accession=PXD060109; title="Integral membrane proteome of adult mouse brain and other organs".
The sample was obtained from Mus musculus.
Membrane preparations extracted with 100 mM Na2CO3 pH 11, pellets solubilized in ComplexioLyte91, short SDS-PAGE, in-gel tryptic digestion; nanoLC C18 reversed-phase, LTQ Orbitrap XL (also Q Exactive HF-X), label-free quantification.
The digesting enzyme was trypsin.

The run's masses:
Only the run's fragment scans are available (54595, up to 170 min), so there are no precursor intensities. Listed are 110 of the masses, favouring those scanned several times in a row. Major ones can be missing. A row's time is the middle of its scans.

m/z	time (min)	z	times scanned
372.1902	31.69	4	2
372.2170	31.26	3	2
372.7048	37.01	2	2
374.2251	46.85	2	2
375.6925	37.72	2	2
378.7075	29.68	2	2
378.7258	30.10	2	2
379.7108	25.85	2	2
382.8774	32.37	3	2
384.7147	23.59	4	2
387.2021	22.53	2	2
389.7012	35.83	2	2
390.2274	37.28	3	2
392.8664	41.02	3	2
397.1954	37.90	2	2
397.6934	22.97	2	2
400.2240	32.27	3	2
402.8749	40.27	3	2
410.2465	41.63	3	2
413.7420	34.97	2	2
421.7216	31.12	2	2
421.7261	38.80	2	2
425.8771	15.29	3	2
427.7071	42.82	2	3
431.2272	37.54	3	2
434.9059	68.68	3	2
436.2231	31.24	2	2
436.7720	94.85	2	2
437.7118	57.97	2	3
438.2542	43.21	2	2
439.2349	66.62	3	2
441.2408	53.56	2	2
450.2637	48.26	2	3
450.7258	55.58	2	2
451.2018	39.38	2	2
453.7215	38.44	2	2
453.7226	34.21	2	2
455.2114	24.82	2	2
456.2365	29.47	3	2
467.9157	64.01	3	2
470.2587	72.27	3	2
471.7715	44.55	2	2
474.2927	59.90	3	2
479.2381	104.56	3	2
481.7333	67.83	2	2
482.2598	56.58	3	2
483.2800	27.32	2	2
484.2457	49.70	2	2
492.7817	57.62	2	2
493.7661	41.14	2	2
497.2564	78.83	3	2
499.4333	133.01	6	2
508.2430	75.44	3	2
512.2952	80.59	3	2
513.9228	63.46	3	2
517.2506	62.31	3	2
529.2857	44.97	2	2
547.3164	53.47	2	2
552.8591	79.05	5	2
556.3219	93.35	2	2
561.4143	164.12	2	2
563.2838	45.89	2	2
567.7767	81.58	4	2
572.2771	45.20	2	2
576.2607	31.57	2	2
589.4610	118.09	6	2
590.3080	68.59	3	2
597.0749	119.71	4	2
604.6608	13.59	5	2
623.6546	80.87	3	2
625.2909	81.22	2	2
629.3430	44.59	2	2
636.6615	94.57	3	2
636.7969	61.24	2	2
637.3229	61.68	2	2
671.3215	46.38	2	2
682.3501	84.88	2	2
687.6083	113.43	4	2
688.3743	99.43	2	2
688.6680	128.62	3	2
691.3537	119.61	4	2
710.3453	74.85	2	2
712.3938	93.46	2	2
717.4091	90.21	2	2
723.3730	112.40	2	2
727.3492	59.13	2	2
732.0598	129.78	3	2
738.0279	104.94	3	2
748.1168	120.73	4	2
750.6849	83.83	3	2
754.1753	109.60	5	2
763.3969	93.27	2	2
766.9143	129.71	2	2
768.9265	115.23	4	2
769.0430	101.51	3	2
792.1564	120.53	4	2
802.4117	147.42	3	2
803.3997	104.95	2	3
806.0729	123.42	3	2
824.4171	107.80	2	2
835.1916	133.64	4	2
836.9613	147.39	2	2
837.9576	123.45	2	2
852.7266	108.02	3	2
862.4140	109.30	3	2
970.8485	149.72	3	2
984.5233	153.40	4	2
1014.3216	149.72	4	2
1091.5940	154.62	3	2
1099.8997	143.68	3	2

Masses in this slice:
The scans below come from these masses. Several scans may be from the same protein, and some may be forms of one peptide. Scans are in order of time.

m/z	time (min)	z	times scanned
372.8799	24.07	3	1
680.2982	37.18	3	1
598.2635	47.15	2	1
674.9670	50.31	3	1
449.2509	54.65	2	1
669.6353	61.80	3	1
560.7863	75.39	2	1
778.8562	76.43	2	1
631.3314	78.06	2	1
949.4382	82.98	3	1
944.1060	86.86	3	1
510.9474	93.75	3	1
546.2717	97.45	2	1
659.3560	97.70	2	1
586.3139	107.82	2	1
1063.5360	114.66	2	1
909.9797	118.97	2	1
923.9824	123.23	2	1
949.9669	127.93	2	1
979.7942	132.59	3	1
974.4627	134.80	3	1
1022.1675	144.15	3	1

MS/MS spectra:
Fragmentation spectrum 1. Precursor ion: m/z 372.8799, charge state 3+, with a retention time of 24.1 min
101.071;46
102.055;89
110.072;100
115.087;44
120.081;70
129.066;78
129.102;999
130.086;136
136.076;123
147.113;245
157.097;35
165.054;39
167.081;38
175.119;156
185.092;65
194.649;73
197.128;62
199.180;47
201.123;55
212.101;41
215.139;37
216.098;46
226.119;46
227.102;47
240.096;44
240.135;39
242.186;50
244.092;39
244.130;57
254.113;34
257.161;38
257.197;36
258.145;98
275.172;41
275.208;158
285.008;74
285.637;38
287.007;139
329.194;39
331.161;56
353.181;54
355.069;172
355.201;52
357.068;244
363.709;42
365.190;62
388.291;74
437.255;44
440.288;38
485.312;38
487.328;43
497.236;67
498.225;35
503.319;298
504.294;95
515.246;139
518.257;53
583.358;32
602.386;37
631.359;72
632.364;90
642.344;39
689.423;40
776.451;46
Candidate sequences:
1. KDPSSVDIKK	99%
From: Tyrosine-protein phosphatase non-receptor type 1 (Ptpn1, P35821)
Fragment assignments:
* 129.102 = y1-18
* 130.086 = y1-17
* 147.113 = y1
* 194.649 = y3^2+
* 226.119 = b2-18
* 227.102 = b2-17
* 244.130 = b2
* 257.197 = y2-18
* 275.208 = y2
* 388.291 = y3
* 437.255 = y8^2+
* 485.312 = y4-18
* 497.236 = b5-18
* 503.319 = y4
* 515.246 = b5
* 602.386 = y5
* 689.423 = y6
* 776.451 = y7

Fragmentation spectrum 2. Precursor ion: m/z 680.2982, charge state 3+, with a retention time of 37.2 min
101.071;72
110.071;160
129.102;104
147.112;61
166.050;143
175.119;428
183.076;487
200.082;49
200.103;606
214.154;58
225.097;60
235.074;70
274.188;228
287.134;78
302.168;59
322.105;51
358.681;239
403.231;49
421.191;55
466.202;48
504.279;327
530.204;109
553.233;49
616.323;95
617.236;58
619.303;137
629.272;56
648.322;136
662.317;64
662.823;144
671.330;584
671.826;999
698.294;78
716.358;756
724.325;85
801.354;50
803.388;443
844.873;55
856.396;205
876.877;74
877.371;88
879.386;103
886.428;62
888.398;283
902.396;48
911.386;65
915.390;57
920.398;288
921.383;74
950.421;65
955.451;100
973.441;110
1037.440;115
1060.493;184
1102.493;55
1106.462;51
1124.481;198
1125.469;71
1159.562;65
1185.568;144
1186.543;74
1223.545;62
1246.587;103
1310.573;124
Candidate sequences:
1. AQSSAM[+15.9949]HSVSSM[+15.9949]SPDTEVR	99%
From: Tyrosine-protein phosphatase non-receptor type 1 (Ptpn1, P35821)
Fragment assignments:
* 101.071 = Q immonium
* 110.071 = H immonium
* 175.119 = y1
* 183.076 = b2-17
* 200.103 = b2
* 225.097 = internal-HS
* 235.074 = internal-SM[+15.9949]
* 274.188 = y2
* 287.134 = b3
* 322.105 = internal-SSM[+15.9949]
* 358.681 = y6^2+
* 403.231 = y3
* 504.279 = y4
* 619.303 = y5
* 716.358 = y6
* 724.325 = y13^2+
* 803.388 = y7
* 844.873 = y16-64^2+
* 876.877 = y16^2+
* 877.371 = y16^2+ iso1
* 886.428 = y8-64
* 888.398 = y17-64^2+
* 911.386 = y17-18^2+
* 915.390 = b9
* 920.398 = y17^2+
* 950.421 = y8
* 1037.440 = y9
* 1060.493 = y10-64
* 1106.462 = y10-18
* 1124.481 = y10
* 1159.562 = y11-64
* 1223.545 = y11
* 1246.587 = y12-64
* 1310.573 = y12

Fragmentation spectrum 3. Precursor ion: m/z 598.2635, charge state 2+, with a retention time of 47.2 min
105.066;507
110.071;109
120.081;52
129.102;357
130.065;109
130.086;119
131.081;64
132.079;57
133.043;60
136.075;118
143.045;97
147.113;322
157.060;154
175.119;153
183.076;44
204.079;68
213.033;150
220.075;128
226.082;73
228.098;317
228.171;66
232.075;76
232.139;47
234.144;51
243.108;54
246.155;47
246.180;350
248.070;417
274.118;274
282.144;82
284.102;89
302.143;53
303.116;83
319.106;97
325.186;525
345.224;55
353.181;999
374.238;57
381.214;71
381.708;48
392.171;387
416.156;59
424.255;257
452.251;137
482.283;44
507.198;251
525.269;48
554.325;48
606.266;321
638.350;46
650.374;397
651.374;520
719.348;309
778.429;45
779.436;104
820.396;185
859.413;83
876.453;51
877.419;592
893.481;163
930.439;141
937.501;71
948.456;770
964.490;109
Candidate sequences:
1. SC[+57.0215]AGTLVDC[+57.0215]GR	99%
From: Platelet glycoprotein Ib beta chain (Gp1bb, P56400)
Fragment assignments:
* 133.043 = C(cam) immonium
* 175.119 = y1
* 220.075 = a2
* 232.139 = y2
* 248.070 = b2
* 319.106 = b3
* 392.171 = y3
* 507.198 = y4
* 606.266 = y5
* 719.348 = y6
* 820.396 = y7
* 859.413 = y8-18
* 877.419 = y8
* 930.439 = y9-18
* 948.456 = y9

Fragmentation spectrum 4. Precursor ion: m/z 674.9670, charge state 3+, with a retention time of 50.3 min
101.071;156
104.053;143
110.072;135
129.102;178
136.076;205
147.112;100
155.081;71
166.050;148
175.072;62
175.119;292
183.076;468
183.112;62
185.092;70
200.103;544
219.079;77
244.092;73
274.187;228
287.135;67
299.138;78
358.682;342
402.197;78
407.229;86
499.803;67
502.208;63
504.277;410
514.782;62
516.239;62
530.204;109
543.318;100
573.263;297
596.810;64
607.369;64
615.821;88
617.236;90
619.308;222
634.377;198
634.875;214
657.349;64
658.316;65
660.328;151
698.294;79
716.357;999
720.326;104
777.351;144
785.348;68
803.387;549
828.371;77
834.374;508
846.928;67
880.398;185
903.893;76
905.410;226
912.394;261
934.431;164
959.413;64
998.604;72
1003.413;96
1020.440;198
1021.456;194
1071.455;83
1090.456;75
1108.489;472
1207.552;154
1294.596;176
Against scan 2, the neutral mass is about 15.99 Da lighter. The peaks in common include scan 2's b3, y1, y2, y4, y5, y6, y6^2+ and y7. Shifted by that mass: scan 2's y8 to 934.431, y9 to 1021.456, y10 to 1108.489, y11 to 1207.552, y12 to 1294.596.
Candidate sequences:
1. AQSSAM[+15.9949]HSVSSMSPDTEVR	99%
From: Tyrosine-protein phosphatase non-receptor type 1 (Ptpn1, P35821)
Fragment assignments:
* 101.071 = Q immonium
* 104.053 = M immonium
* 110.072 = H immonium
* 175.072 = internal-SS
* 175.119 = y1
* 183.076 = b2-17
* 185.092 = internal-SP
* 200.103 = b2
* 219.079 = internal-AM[+15.9949]
* 274.187 = y2
* 287.135 = b3
* 358.682 = y6^2+
* 402.197 = y7^2+
* 504.277 = y4
* 619.308 = y5
* 716.357 = y6
* 803.387 = y7
* 880.398 = y17-64^2+
* 903.893 = y17-17^2+
* 912.394 = y17^2+
* 934.431 = y8
* 1021.456 = y9
* 1071.455 = b11-18
* 1108.489 = y10
* 1207.552 = y11
* 1294.596 = y12
Likely also present: DSQDAGGFGPEDR/2 at m/z 675.78, with y4 516.239, y5 573.263, y6 720.326, y7 777.351, y8 834.374, y9 905.410, y10 1020.440

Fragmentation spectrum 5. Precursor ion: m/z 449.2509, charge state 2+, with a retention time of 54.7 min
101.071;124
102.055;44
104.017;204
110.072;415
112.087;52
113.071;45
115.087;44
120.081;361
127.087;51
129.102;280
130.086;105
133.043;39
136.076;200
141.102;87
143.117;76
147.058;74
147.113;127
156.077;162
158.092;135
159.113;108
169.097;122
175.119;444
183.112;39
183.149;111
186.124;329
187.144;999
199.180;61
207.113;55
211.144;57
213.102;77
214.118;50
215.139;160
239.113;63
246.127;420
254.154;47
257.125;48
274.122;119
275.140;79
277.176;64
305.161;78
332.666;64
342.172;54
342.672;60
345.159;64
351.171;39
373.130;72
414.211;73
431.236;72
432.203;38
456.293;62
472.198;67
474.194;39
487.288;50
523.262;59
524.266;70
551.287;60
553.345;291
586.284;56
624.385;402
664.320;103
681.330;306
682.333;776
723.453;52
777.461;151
Candidate sequences:
1. C[+71.0371]VAPPALR	90%
From: Platelet glycoprotein Ib beta chain (Gp1bb, P56400)
Fragment assignments:
* 112.087 = R-17 immonium
* 147.058 = a1
* 158.092 = y1-17
* 175.119 = y1
* 246.127 = a2
* 274.122 = b2
* 277.176 = y5^2+
* 345.159 = b3
* 456.293 = y4
* 553.345 = y5
* 624.385 = y6
* 723.453 = y7

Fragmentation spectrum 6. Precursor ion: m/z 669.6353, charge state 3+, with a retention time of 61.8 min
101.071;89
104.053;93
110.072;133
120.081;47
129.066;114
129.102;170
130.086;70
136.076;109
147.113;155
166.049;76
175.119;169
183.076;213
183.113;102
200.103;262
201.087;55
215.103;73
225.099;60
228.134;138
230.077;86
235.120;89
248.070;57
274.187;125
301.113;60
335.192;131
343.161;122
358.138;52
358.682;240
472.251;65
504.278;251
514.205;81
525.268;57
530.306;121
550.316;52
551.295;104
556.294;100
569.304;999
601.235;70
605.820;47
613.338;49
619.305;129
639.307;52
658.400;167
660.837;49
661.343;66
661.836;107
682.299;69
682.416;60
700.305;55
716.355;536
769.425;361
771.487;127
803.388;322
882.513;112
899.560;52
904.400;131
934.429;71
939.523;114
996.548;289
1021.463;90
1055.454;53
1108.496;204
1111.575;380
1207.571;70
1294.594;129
Relative to scan 4, this peptide measures about 16.00 Da lighter. Shared peaks include scan 4's y6, y6^2+, y7, y8, y9, y10, y11 and y12. Moved by the same mass, divided by the ion's charge: scan 4's y17^2+ to 904.400.
Candidate sequences:
1. AQSSAMHSVSSMSPDTEVR	99%
From: Tyrosine-protein phosphatase non-receptor type 1 (Ptpn1, P35821)
Fragment assignments:
* 101.071 = Q immonium
* 104.053 = M immonium
* 110.072 = H immonium
* 175.119 = y1
* 183.076 = b2-17
* 200.103 = b2
* 274.187 = y2
* 358.682 = y6^2+
* 504.278 = y4
* 619.305 = y5
* 716.355 = y6
* 803.388 = y7
* 904.400 = y17^2+
* 934.429 = y8
* 1021.463 = y9
* 1055.454 = b11-18
* 1108.496 = y10
* 1207.571 = y11
* 1294.594 = y12

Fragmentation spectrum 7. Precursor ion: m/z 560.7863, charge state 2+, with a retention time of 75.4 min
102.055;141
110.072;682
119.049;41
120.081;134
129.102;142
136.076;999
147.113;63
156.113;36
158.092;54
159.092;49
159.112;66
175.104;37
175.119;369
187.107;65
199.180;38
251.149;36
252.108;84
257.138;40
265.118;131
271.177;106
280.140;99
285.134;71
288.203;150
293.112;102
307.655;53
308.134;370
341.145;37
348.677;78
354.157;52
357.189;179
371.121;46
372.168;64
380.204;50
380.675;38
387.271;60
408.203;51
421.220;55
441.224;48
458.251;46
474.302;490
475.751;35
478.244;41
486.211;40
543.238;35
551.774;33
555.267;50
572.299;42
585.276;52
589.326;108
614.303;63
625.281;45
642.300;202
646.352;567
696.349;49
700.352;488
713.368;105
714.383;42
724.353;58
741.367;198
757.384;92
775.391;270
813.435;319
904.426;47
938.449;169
Candidate sequences:
1. [+27.9949]-AAHLGANPWR	85%
From: Platelet glycoprotein Ib beta chain (Gp1bb, P56400)
Fragment assignments:
* 110.072 = H immonium
* 158.092 = y1-17
* 159.092 = W immonium
* 175.119 = y1
* 280.140 = a3
* 308.134 = b3
* 421.220 = b4
* 441.224 = y3-17
* 458.251 = y3
* 475.751 = y8^2+
* 478.244 = b5
* 555.267 = y4-17
* 572.299 = y4
* 700.352 = y6
* 813.435 = y7

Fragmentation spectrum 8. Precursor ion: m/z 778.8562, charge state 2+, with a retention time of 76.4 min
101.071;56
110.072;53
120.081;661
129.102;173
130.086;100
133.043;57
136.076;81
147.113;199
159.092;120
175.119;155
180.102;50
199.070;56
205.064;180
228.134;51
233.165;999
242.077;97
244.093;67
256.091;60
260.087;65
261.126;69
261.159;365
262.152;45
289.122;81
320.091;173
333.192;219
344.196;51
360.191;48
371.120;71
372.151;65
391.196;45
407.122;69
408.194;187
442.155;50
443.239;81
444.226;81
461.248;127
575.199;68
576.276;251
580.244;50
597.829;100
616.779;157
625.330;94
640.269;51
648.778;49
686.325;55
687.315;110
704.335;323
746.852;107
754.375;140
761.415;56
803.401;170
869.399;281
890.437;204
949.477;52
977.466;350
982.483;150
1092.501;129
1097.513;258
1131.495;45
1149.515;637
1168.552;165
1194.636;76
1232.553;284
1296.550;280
Candidate sequences:
1. FIM[+15.9949]GDSSVQDQWK	99%
From: Tyrosine-protein phosphatase non-receptor type 1 (Ptpn1, P35821)
Fragment assignments:
* 101.071 = Q immonium
* 120.081 = F immonium
* 129.102 = y1-18
* 130.086 = y1-17
* 147.113 = y1
* 159.092 = W immonium
* 205.064 = internal-M[+15.9949]G
* 228.134 = internal-VQ
* 233.165 = a2
* 242.077 = internal-GDS-18
* 244.093 = internal-QD
* 260.087 = internal-GDS
* 261.126 = internal-IM[+15.9949]
* 261.159 = b2
* 320.091 = internal-M[+15.9949]GD
* 333.192 = y2
* 344.196 = b3-64
* 372.151 = internal-QDQ
* 407.122 = internal-M[+15.9949]GDS
* 408.194 = b3
* 443.239 = y3-18
* 444.226 = y3-17
* 461.248 = y3
* 576.276 = y4
* 580.244 = b5
* 616.779 = y11-64^2+
* 640.269 = y11-17^2+
* 648.778 = y11^2+
* 686.325 = y5-18
* 687.315 = y5-17
* 704.335 = y5
* 746.852 = parent-64^2+
* 803.401 = y6
* 890.437 = y7
* 977.466 = y8
* 1092.501 = y9
* 1131.495 = y10-18
* 1149.515 = y10
* 1232.553 = y11-64
* 1296.550 = y11

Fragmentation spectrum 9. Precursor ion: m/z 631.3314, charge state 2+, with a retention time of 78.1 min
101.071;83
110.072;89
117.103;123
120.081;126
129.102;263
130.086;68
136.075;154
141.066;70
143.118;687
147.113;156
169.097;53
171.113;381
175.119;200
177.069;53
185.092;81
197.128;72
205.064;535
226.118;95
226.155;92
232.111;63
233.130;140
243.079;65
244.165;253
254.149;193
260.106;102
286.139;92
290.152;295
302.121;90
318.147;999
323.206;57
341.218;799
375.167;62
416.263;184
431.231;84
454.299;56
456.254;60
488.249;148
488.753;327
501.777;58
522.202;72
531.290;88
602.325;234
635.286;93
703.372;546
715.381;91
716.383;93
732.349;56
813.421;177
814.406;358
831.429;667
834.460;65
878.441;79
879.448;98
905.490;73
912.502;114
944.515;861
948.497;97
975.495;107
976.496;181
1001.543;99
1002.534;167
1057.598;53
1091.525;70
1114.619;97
Candidate sequences:
1. M[+15.9949]GLIQTADQLR	99%
From: Tyrosine-protein phosphatase non-receptor type 1 (Ptpn1, P35821)
Fragment assignments:
* 101.071 = Q immonium
* 141.066 = b2-64
* 175.119 = y1
* 177.069 = a2
* 205.064 = b2
* 254.149 = b3-64
* 290.152 = a3
* 318.147 = b3
* 416.263 = y3
* 431.231 = b4
* 531.290 = y4
* 602.325 = y5
* 703.372 = y6
* 813.421 = y7-18
* 814.406 = y7-17
* 831.429 = y7
* 944.515 = y8
* 1057.598 = y9
* 1114.619 = y10
Likely also present: GLDPYNM[+15.9949]LPPK/2 at m/z 630.82, with y1 147.113, b2 171.113, y2 244.165, b3 286.139, y3 341.218, y4 454.299, y6 715.381, y7 878.441, y8 975.495

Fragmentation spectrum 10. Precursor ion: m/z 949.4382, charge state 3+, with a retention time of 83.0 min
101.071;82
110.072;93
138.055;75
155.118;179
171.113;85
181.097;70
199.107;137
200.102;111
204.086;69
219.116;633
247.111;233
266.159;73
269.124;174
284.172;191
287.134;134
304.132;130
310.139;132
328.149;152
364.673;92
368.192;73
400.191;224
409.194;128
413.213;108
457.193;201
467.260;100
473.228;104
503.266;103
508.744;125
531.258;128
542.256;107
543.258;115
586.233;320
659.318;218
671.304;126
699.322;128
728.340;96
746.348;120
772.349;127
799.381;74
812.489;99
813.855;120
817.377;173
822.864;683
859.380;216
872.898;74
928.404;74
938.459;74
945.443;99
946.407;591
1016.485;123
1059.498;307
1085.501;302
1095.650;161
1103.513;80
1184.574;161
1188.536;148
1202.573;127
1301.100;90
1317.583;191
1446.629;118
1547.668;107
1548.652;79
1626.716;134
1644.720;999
Candidate sequences:
1. M[+15.9949]VGGGLQSAQASVPTEEELSSTEEEHK	99%
From: Tyrosine-protein phosphatase non-receptor type 1 (Ptpn1, P35821)
Fragment assignments:
* 101.071 = Q immonium
* 110.072 = H immonium
* 171.113 = internal-GL
* 181.097 = internal-PT-18
* 199.107 = internal-PT
* 200.102 = internal-AQ
* 219.116 = a2
* 247.111 = b2
* 266.159 = y2-18
* 269.124 = internal-QSA-18
* 284.172 = y2
* 287.134 = internal-QSA
* 304.132 = b3
* 310.139 = internal-PTE-18
* 328.149 = internal-PTE
* 413.213 = y3
* 457.193 = internal-PTEE
* 467.260 = b6-64
* 503.266 = a6
* 531.258 = b6
* 542.256 = y4
* 586.233 = internal-PTEEE
* 659.318 = b7
* 671.304 = y5
* 699.322 = internal-PTEEEL
* 728.340 = b8-18
* 746.348 = b8
* 772.349 = y6
* 799.381 = b9-18
* 813.855 = y14-18^2+
* 817.377 = b9
* 822.864 = y14^2+
* 859.380 = y7
* 945.443 = b10
* 946.407 = y8
* 1016.485 = b11
* 1059.498 = y9
* 1085.501 = b12-18
* 1103.513 = b12
* 1184.574 = b13-18
* 1188.536 = y10
* 1202.573 = b13
* 1317.583 = y11
* 1446.629 = y12
* 1547.668 = y13
* 1626.716 = y14-18
* 1644.720 = y14

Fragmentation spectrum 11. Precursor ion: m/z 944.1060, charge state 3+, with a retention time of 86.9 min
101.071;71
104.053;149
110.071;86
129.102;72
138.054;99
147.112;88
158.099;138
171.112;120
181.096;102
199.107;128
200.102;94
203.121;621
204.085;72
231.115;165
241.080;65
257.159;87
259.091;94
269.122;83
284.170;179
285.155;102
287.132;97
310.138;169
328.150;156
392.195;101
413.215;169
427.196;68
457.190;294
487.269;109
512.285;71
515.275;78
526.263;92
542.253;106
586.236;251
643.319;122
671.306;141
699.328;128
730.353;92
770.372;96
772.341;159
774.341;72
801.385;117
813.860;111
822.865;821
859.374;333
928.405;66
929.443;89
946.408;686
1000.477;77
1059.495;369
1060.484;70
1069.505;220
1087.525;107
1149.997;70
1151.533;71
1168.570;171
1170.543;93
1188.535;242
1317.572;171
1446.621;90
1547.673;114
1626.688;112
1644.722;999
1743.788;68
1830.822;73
Against scan 10, this peptide measures about 16.00 Da lighter. Shared peaks include that scan's y8, y9, y10, y11, y12, y13, y14 and y14^2+. Moved by the same mass: that scan's b2 to 231.115, b7 to 643.319, b8 to 730.353, b9 to 801.385, b10 to 929.443.
Candidate sequences:
1. MVGGGLQSAQASVPTEEELSSTEEEHK	99%
From: Tyrosine-protein phosphatase non-receptor type 1 (Ptpn1, P35821)
Fragment assignments:
* 101.071 = Q immonium
* 104.053 = M immonium
* 110.071 = H immonium
* 129.102 = y1-18
* 147.112 = y1
* 171.112 = internal-GL
* 181.096 = internal-PT-18
* 199.107 = internal-PT
* 200.102 = internal-AQ
* 203.121 = a2
* 231.115 = b2
* 241.080 = internal-EE-18
* 259.091 = internal-EE
* 269.122 = internal-QSA-18
* 284.170 = y2
* 285.155 = internal-GGGL
* 287.132 = internal-QSA
* 310.138 = internal-PTE-18
* 328.150 = internal-PTE
* 413.215 = y3
* 457.190 = internal-PTEE
* 542.253 = y4
* 586.236 = internal-PTEEE
* 643.319 = b7
* 671.306 = y5
* 730.353 = b8
* 772.341 = y6
* 774.341 = y13^2+
* 801.385 = b9
* 813.860 = y14-18^2+
* 822.865 = y14^2+
* 859.374 = y7
* 928.405 = y8-18
* 929.443 = b10
* 946.408 = y8
* 1000.477 = b11
* 1059.495 = y9
* 1069.505 = b12-18
* 1087.525 = b12
* 1149.997 = y21-17^2+
* 1168.570 = b13-18
* 1170.543 = y10-18
* 1188.535 = y10
* 1317.572 = y11
* 1446.621 = y12
* 1547.673 = y13
* 1626.688 = y14-18
* 1644.722 = y14
* 1743.788 = y15
* 1830.822 = y16

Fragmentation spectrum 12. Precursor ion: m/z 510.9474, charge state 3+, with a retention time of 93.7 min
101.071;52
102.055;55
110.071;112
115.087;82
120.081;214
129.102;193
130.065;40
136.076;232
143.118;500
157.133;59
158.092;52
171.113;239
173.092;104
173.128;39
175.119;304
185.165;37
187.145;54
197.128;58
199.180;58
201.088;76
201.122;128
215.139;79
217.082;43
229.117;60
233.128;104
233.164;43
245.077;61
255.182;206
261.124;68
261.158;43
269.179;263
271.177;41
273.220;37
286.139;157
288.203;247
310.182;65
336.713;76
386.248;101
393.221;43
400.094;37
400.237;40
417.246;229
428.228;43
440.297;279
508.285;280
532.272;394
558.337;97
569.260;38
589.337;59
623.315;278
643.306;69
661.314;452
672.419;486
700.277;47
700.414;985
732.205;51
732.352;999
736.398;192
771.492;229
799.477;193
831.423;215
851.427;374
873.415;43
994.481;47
Candidate sequences:
1. GRLLPYVAEDELR	99%
From: Platelet glycoprotein Ib beta chain (Gp1bb, P56400)
Fragment assignments:
* 102.055 = E immonium
* 136.076 = Y immonium
* 158.092 = y1-17
* 173.092 = internal-AE-28
* 175.119 = y1
* 201.088 = internal-AE
* 217.082 = internal-ED-28
* 233.128 = internal-PY-28
* 245.077 = internal-ED
* 261.124 = internal-PY
* 269.179 = b5^2+
* 271.177 = y2-17
* 288.203 = y2
* 417.246 = y3
* 440.297 = b4
* 532.272 = y4
* 643.306 = y5-18
* 661.314 = y5
* 672.419 = a6
* 700.414 = b6
* 732.352 = y6
* 771.492 = a7
* 799.477 = b7
* 831.423 = y7
* 994.481 = y8
Likely also present: GLDIDGLYR/2 at m/z 511.27, with b2 171.113, b3 286.139, y4 508.285, y5 623.315, y6 736.398, y7 851.427

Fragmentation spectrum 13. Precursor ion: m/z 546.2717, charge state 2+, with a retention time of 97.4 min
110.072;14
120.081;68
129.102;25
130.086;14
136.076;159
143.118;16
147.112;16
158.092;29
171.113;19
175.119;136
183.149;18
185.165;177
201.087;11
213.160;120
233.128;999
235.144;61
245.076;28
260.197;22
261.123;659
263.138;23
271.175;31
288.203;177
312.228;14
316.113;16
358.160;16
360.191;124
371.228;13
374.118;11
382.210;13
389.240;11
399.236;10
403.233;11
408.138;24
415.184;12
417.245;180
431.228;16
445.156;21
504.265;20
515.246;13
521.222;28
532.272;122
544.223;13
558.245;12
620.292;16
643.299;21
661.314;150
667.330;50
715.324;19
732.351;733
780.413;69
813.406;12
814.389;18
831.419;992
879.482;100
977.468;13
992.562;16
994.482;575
Against scan 12, this peptide measures about 439.29 Da lighter. Recurring here: that scan's y1, y2, y3, y4, y5, y6, y7 and y8. Moved by the same mass: that scan's b6 to 261.123 (b2 here), b7 to 360.191 (b3 here).
Candidate sequences:
1. PYVAEDELR	99%
From: Platelet glycoprotein Ib beta chain (Gp1bb, P56400)
Fragment assignments:
* 136.076 = Y immonium
* 143.118 = internal-VA-28
* 158.092 = y1-17
* 171.113 = internal-VA
* 175.119 = y1
* 201.087 = internal-AE
* 233.128 = a2
* 235.144 = internal-YV-28
* 245.076 = internal-ED
* 261.123 = b2
* 263.138 = internal-YV
* 271.175 = y2-17
* 288.203 = y2
* 316.113 = internal-AED
* 358.160 = internal-DEL
* 360.191 = b3
* 374.118 = internal-EDE
* 399.236 = y3-18
* 403.233 = a4
* 415.184 = internal-VAED
* 417.245 = y3
* 431.228 = b4
* 445.156 = internal-AEDE
* 515.246 = y4-17
* 532.272 = y4
* 643.299 = y5-18
* 661.314 = y5
* 715.324 = y6-17
* 732.351 = y6
* 813.406 = y7-18
* 814.389 = y7-17
* 831.419 = y7
* 994.482 = y8

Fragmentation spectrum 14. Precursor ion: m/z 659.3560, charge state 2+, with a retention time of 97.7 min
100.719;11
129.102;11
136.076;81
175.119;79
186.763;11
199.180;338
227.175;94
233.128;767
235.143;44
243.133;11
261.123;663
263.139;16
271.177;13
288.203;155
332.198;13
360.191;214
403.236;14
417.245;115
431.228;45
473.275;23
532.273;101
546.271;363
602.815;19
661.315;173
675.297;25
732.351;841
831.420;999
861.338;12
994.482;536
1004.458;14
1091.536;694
Relative to scan 12, the neutral mass is about 213.12 Da lighter. Shared peaks include that scan's y1, y2, y3, y4, y5, y6, y7 and y8. Shifted by that mass: scan 12's b4 to 227.175 (b2 here).
Candidate sequences:
1. LLPYVAEDELR	99%
From: Platelet glycoprotein Ib beta chain (Gp1bb, P56400)
Fragment assignments:
* 136.076 = Y immonium
* 175.119 = y1
* 199.180 = a2
* 227.175 = b2
* 233.128 = internal-PY-28
* 235.143 = internal-YV-28
* 243.133 = internal-EL
* 261.123 = internal-PY
* 263.139 = internal-YV
* 271.177 = y2-17
* 288.203 = y2
* 360.191 = internal-PYV
* 417.245 = y3
* 431.228 = internal-PYVA
* 473.275 = internal-LPYV
* 532.273 = y4
* 546.271 = y9^2+
* 602.815 = y10^2+
* 661.315 = y5
* 675.297 = internal-PYVAED
* 732.351 = y6
* 831.420 = y7
* 994.482 = y8
* 1091.536 = y9

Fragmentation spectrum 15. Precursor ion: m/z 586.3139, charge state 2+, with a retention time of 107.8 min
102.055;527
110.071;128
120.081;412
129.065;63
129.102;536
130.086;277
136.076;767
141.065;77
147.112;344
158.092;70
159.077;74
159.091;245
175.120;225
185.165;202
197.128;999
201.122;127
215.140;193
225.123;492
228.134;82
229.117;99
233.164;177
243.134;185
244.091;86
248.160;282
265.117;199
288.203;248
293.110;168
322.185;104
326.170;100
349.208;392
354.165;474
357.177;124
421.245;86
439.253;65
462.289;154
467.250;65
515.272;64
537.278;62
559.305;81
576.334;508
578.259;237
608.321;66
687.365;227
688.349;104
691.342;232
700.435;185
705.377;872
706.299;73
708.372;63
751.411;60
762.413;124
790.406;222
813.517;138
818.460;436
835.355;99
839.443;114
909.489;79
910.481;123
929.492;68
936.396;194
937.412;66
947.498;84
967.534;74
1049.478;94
Candidate sequences:
1. [-17.0265]-QLELENLTTK	99%
From: Tyrosine-protein phosphatase non-receptor type 1 (Ptpn1, P35821)
Fragment assignments:
* 102.055 = E immonium
* 129.102 = y1-18
* 130.086 = y1-17
* 147.112 = y1
* 197.128 = a2
* 215.140 = internal-LT
* 225.123 = b2
* 228.134 = internal-NL
* 243.134 = internal-LE
* 244.091 = internal-EN
* 248.160 = y2
* 326.170 = a3
* 349.208 = y3
* 354.165 = b3
* 357.177 = internal-LEN
* 439.253 = a4
* 462.289 = y4
* 467.250 = b4
* 559.305 = y5-17
* 576.334 = y5
* 687.365 = y6-18
* 688.349 = y6-17
* 705.377 = y6
* 818.460 = y7
* 929.492 = y8-18
* 947.498 = y8

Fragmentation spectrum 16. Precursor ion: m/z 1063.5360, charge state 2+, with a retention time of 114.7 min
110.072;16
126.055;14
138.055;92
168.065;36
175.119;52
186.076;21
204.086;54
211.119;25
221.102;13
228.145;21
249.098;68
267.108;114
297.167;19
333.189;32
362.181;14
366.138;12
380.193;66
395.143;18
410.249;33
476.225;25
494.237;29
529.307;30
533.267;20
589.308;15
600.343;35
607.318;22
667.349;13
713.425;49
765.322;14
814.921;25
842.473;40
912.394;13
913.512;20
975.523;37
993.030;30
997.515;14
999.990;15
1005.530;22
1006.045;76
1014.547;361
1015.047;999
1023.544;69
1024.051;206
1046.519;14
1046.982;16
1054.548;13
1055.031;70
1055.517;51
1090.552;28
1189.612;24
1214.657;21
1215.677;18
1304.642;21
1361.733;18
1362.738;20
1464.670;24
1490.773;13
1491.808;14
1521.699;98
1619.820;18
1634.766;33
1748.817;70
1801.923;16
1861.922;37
Candidate sequences:
1. ARS[+79.9663]IQEFSLTAPLVAESAR	99%
From: Platelet glycoprotein Ib beta chain (Gp1bb, P56400)
Fragment assignments:
* 175.119 = y1
* 211.119 = b2-17
* 228.145 = b2
* 297.167 = b3-98
* 333.189 = y3
* 395.143 = b3
* 410.249 = b4-98
* 533.267 = y5
* 667.349 = b6-98
* 765.322 = b6
* 842.473 = y8
* 912.394 = b7
* 913.512 = y9
* 997.515 = y10-17
* 1014.547 = y10
* 1054.548 = parent-18^2+
* 1055.031 = parent-17^2+
* 1214.657 = y12
* 1361.733 = y13
* 1362.738 = y13 iso1
* 1490.773 = y14

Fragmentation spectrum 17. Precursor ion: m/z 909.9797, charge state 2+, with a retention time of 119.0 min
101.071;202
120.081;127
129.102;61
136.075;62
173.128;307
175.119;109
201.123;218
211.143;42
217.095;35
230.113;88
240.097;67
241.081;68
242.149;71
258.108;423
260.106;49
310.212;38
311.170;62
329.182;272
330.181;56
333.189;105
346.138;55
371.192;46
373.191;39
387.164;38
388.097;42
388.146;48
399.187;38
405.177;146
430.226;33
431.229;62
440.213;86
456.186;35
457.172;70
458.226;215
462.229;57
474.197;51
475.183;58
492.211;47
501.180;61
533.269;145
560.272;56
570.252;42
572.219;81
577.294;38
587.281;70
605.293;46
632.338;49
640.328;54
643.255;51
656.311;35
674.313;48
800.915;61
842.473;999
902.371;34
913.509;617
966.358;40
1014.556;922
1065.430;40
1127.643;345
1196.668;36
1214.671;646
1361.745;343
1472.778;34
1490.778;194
Relative to scan 16, this peptide measures about 307.11 Da lighter. The peaks in common include that scan's y3, y5, y8, y9, y10, y12, y13 and y14. Shifted by that mass: that scan's b7 to 605.293 (b5 here).
Candidate sequences:
1. SIQEFSLTAPLVAESAR	99%
From: Platelet glycoprotein Ib beta chain (Gp1bb, P56400)
Fragment assignments:
* 101.071 = Q immonium
* 120.081 = F immonium
* 173.128 = a2
* 175.119 = y1
* 201.123 = b2
* 211.143 = internal-PL
* 230.113 = internal-QE-28
* 240.097 = internal-QE-18
* 242.149 = internal-IQ
* 258.108 = internal-QE
* 310.212 = internal-PLV
* 311.170 = b3-18
* 329.182 = b3
* 333.189 = y3
* 371.192 = internal-IQE
* 387.164 = internal-QEF-18
* 405.177 = internal-QEF
* 440.213 = b4-18
* 458.226 = b4
* 462.229 = y4
* 492.211 = internal-QEFS
* 533.269 = y5
* 577.294 = a5
* 587.281 = b5-18
* 605.293 = b5
* 632.338 = y6
* 674.313 = b6-18
* 800.915 = y15-18^2+
* 842.473 = y8
* 913.509 = y9
* 1014.556 = y10
* 1127.643 = y11
* 1196.668 = y12-18
* 1214.671 = y12
* 1361.745 = y13
* 1472.778 = y14-18
* 1490.778 = y14

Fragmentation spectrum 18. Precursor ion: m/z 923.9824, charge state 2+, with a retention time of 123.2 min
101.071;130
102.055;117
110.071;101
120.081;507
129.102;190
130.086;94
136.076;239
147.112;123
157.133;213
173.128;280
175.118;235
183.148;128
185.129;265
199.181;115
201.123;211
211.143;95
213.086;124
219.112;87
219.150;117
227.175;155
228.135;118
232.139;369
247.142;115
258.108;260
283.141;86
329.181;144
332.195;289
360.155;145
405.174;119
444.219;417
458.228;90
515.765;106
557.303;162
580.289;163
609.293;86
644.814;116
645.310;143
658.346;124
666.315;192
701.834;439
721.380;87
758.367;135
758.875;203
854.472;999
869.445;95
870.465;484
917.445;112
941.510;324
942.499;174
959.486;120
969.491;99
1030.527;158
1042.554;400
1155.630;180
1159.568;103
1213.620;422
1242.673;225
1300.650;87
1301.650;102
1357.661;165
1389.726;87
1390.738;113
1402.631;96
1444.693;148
Compared with scan 17, the neutral mass is about 28.01 Da heavier. The peaks in common include that scan's b2, b3, b4 and y1. Moved by the same mass: scan 17's y8 to 870.465, y9 to 941.510, y10 to 1042.554, y11 to 1155.630, y12 to 1242.673.
Candidate sequences:
1. SIQEFSLTAPLVAES[+27.9949]AR	75%
From: Platelet glycoprotein Ib beta chain (Gp1bb, P56400), if the peptide is right
Fragment assignments:
* 101.071 = Q immonium
* 102.055 = E immonium
* 120.081 = F immonium
* 173.128 = a2
* 175.118 = y1
* 201.123 = b2
* 329.181 = b3
* 405.174 = internal-QEF
* 458.228 = b4
* 870.465 = y8
* 941.510 = y9
* 959.486 = b9-18
* 1042.554 = y10
* 1155.630 = y11
* 1242.673 = y12
* 1389.726 = y13
* 1390.738 = y13 iso1

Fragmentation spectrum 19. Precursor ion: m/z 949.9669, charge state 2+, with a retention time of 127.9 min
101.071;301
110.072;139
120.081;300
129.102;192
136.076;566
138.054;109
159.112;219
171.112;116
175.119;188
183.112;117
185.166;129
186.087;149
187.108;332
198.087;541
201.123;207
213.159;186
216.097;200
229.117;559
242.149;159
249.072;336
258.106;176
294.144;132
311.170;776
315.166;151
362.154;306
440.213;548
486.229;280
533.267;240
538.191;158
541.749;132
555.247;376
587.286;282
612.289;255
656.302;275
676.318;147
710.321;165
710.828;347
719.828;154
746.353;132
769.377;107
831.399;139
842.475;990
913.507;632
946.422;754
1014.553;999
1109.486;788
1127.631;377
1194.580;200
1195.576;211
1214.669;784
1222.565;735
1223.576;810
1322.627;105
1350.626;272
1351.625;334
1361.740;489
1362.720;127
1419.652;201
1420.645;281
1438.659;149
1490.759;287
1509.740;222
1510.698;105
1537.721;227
Compared with scan 17, the neutral mass is about 79.97 Da heavier. Recurring here: that scan's y1, y5, y8, y9, y10, y11, y12 and y13. Shifted by that mass: that scan's b4 to 538.191.
Candidate sequences:
1. S[+79.9663]IQEFSLTAPLVAESAR	95%
From: Platelet glycoprotein Ib beta chain (Gp1bb, P56400)
Fragment assignments:
* 101.071 = Q immonium
* 120.081 = F immonium
* 175.119 = y1
* 183.112 = b2-98
* 311.170 = b3-98
* 440.213 = b4-98
* 533.267 = y5
* 538.191 = b4
* 587.286 = b5-98
* 842.475 = y8
* 913.507 = y9
* 1014.553 = y10
* 1127.631 = y11
* 1214.669 = y12
* 1361.740 = y13

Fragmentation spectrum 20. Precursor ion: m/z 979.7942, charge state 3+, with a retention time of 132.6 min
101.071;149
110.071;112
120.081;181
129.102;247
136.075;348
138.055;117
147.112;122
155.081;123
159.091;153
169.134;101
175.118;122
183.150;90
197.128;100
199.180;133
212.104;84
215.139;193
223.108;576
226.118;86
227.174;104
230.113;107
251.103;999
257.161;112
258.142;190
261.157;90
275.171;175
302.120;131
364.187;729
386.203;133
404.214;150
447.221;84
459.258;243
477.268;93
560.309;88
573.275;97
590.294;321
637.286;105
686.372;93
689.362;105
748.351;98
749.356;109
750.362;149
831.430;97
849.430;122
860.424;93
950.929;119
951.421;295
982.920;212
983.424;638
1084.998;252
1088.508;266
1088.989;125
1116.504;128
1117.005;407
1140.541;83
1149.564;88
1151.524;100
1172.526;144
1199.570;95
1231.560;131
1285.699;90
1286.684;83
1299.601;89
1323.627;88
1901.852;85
Candidate sequences:
1. SYILTQGPLPNTC[+57.0215]GHFWEM[+15.9949]VWEQK	99%
From: Tyrosine-protein phosphatase non-receptor type 1 (Ptpn1, P35821)
Fragment assignments:
* 101.071 = Q immonium
* 110.071 = H immonium
* 120.081 = F immonium
* 129.102 = y1-18
* 136.075 = Y immonium
* 147.112 = y1
* 155.081 = internal-GP
* 159.091 = W immonium
* 197.128 = internal-LT-18
* 199.180 = internal-IL-28
* 212.104 = internal-PN
* 215.139 = internal-LT
* 223.108 = a2
* 227.174 = internal-IL
* 230.113 = internal-TQ
* 251.103 = b2
* 257.161 = y2-18
* 258.142 = y2-17
* 275.171 = y2
* 364.187 = b3
* 386.203 = y3-18
* 404.214 = y3
* 459.258 = b4-18
* 477.268 = b4
* 560.309 = b5-18
* 590.294 = y4
* 689.362 = y5
* 950.929 = y15-64^2+
* 982.920 = y15^2+
* 1116.504 = y18^2+
* 1151.524 = y8

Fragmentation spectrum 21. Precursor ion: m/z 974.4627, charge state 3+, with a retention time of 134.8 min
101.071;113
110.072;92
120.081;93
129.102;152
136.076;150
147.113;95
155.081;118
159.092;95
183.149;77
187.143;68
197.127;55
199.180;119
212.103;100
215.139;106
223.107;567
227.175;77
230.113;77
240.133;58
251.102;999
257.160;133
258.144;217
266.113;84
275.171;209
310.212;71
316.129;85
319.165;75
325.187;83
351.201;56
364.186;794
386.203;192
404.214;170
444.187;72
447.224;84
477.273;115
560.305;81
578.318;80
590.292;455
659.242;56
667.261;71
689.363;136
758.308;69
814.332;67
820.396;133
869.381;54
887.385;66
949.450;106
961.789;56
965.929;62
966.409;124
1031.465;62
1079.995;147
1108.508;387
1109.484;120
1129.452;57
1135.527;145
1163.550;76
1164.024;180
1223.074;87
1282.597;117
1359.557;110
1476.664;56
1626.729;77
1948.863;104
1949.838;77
Relative to scan 20, this peptide measures about 15.99 Da lighter. Recurring here: scan 20's b2, b3, b4, y1, y2, y3, y4 and y5. Shifted by that mass, divided by the ion's charge: scan 20's y8 to 1135.527, y18^2+ to 1108.508.
Candidate sequences:
1. SYILTQGPLPNTC[+57.0215]GHFWEMVWEQK	99%
From: Tyrosine-protein phosphatase non-receptor type 1 (Ptpn1, P35821)
Fragment assignments:
* 101.071 = Q immonium
* 110.072 = H immonium
* 120.081 = F immonium
* 129.102 = y1-18
* 136.076 = Y immonium
* 147.113 = y1
* 155.081 = internal-GP
* 159.092 = W immonium
* 187.143 = internal-LT-28
* 197.127 = internal-LT-18
* 199.180 = internal-IL-28
* 212.103 = internal-PN
* 215.139 = internal-LT
* 223.107 = a2
* 227.175 = internal-IL
* 230.113 = internal-TQ
* 251.102 = b2
* 257.160 = y2-18
* 258.144 = y2-17
* 275.171 = y2
* 316.129 = internal-WE
* 325.187 = internal-LPN
* 364.186 = b3
* 386.203 = y3-18
* 404.214 = y3
* 444.187 = internal-WEQ
* 477.273 = b4
* 560.305 = b5-18
* 578.318 = b5
* 590.292 = y4
* 667.261 = internal-PNTC[+57.0215]GH
* 689.363 = y5
* 820.396 = y6
* 869.381 = y13^2+
* 949.450 = y7
* 965.929 = y15-18^2+
* 966.409 = y15-17^2+
* 1031.465 = y16^2+
* 1079.995 = y17^2+
* 1108.508 = y18^2+
* 1135.527 = y8
* 1164.024 = y19-17^2+
* 1223.074 = y20^2+
* 1282.597 = y9
* 1476.664 = y11
* 1948.863 = y15

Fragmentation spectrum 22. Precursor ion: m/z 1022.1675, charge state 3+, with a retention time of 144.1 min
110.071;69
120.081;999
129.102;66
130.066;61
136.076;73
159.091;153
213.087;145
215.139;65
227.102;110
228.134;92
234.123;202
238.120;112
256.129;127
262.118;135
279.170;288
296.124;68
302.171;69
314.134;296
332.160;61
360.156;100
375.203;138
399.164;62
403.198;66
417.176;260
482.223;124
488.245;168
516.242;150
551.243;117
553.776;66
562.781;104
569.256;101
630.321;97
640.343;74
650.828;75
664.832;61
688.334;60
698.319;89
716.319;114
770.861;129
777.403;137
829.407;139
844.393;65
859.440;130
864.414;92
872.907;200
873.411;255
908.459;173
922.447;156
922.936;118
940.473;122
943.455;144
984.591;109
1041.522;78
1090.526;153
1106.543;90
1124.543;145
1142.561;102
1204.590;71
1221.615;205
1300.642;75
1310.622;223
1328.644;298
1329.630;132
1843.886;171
Candidate sequences:
1. EILHFHYTTWPDFGVPESPASFLNFL	90%
From: Tyrosine-protein phosphatase non-receptor type 1 (Ptpn1, P35821)
Fragment assignments:
* 110.071 = H immonium
* 120.081 = F immonium
* 136.076 = Y immonium
* 159.091 = W immonium
* 213.087 = internal-PD
* 215.139 = a2
* 227.102 = internal-PE
* 228.134 = internal-LN
* 234.123 = internal-NF-28
* 238.120 = internal-SPA-18
* 256.129 = internal-SPA
* 262.118 = internal-NF
* 279.170 = y2
* 296.124 = internal-PES-18
* 314.134 = internal-PES
* 360.156 = internal-PDF
* 375.203 = y3-18
* 399.164 = internal-WPD
* 403.198 = internal-PASF
* 417.176 = internal-PDFG
* 482.223 = internal-PESPA
* 516.242 = internal-PDFGV
* 562.781 = b9-18^2+
* 569.256 = internal-PESPAS
* 630.321 = internal-PASFLN
* 640.343 = b5
* 664.832 = b10^2+
* 770.861 = b12^2+
* 777.403 = b6
* 844.393 = b13^2+
* 872.907 = b14^2+
* 873.411 = b14^2+ iso1
* 922.447 = b15^2+
* 940.473 = b7
* 1041.522 = b8
* 1106.543 = y10-18
* 1124.543 = y10
* 1142.561 = b9
* 1204.590 = y11-17
* 1221.615 = y11
* 1300.642 = a10
* 1310.622 = b10-18
* 1328.644 = b10
* 1843.886 = b15

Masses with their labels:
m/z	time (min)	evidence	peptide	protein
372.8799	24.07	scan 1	KDPSSVDIKK	Ptpn1
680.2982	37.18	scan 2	AQSSAM[+15.9949]HSVSSM[+15.9949]SPDTEVR	Ptpn1
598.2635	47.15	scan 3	SC[+57.0215]AGTLVDC[+57.0215]GR	Gp1bb
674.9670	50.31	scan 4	AQSSAM[+15.9949]HSVSSMSPDTEVR	Ptpn1
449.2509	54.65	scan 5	C[+71.0371]VAPPALR	Gp1bb
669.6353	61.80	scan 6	AQSSAMHSVSSMSPDTEVR	Ptpn1
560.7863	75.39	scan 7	[+27.9949]-AAHLGANPWR	Gp1bb
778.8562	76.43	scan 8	FIM[+15.9949]GDSSVQDQWK	Ptpn1
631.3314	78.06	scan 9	M[+15.9949]GLIQTADQLR	Ptpn1
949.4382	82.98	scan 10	M[+15.9949]VGGGLQSAQASVPTEEELSSTEEEHK	Ptpn1
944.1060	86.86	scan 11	MVGGGLQSAQASVPTEEELSSTEEEHK	Ptpn1
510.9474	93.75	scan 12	GRLLPYVAEDELR	Gp1bb
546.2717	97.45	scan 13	PYVAEDELR	Gp1bb
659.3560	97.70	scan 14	LLPYVAEDELR	Gp1bb
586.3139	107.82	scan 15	[-17.0265]-QLELENLTTK	Ptpn1
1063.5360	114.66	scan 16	ARS[+79.9663]IQEFSLTAPLVAESAR	Gp1bb
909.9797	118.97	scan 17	SIQEFSLTAPLVAESAR	Gp1bb
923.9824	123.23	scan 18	SIQEFSLTAPLVAES[+27.9949]AR (uncertain)	Gp1bb, if the peptide is right
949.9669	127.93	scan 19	S[+79.9663]IQEFSLTAPLVAESAR	Gp1bb
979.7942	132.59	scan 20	SYILTQGPLPNTC[+57.0215]GHFWEM[+15.9949]VWEQK	Ptpn1
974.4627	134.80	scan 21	SYILTQGPLPNTC[+57.0215]GHFWEMVWEQK	Ptpn1
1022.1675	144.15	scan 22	EILHFHYTTWPDFGVPESPASFLNFL	Ptpn1

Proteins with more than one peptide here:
- Scans 1, 2, 4, 6, 8, 9, 10, 11, 15, 20, 21 and 22: 8 peptides of Tyrosine-protein phosphatase non-receptor type 1 (Ptpn1, P35821). These scans cover residues 80-103, 157-166, 170-195, 239-248, 258-268, 280-292, 352-370 and 373-399 of its 432 residues.
- Scans 3, 5, 7, 12, 13, 14, 16, 17 and 19: 8 peptides of Platelet glycoprotein Ib beta chain (Gp1bb, P56400). These scans cover residues 31-41, 83-92, 118-138 and 184-202 of its 206 residues. Scan 18 may belong here too.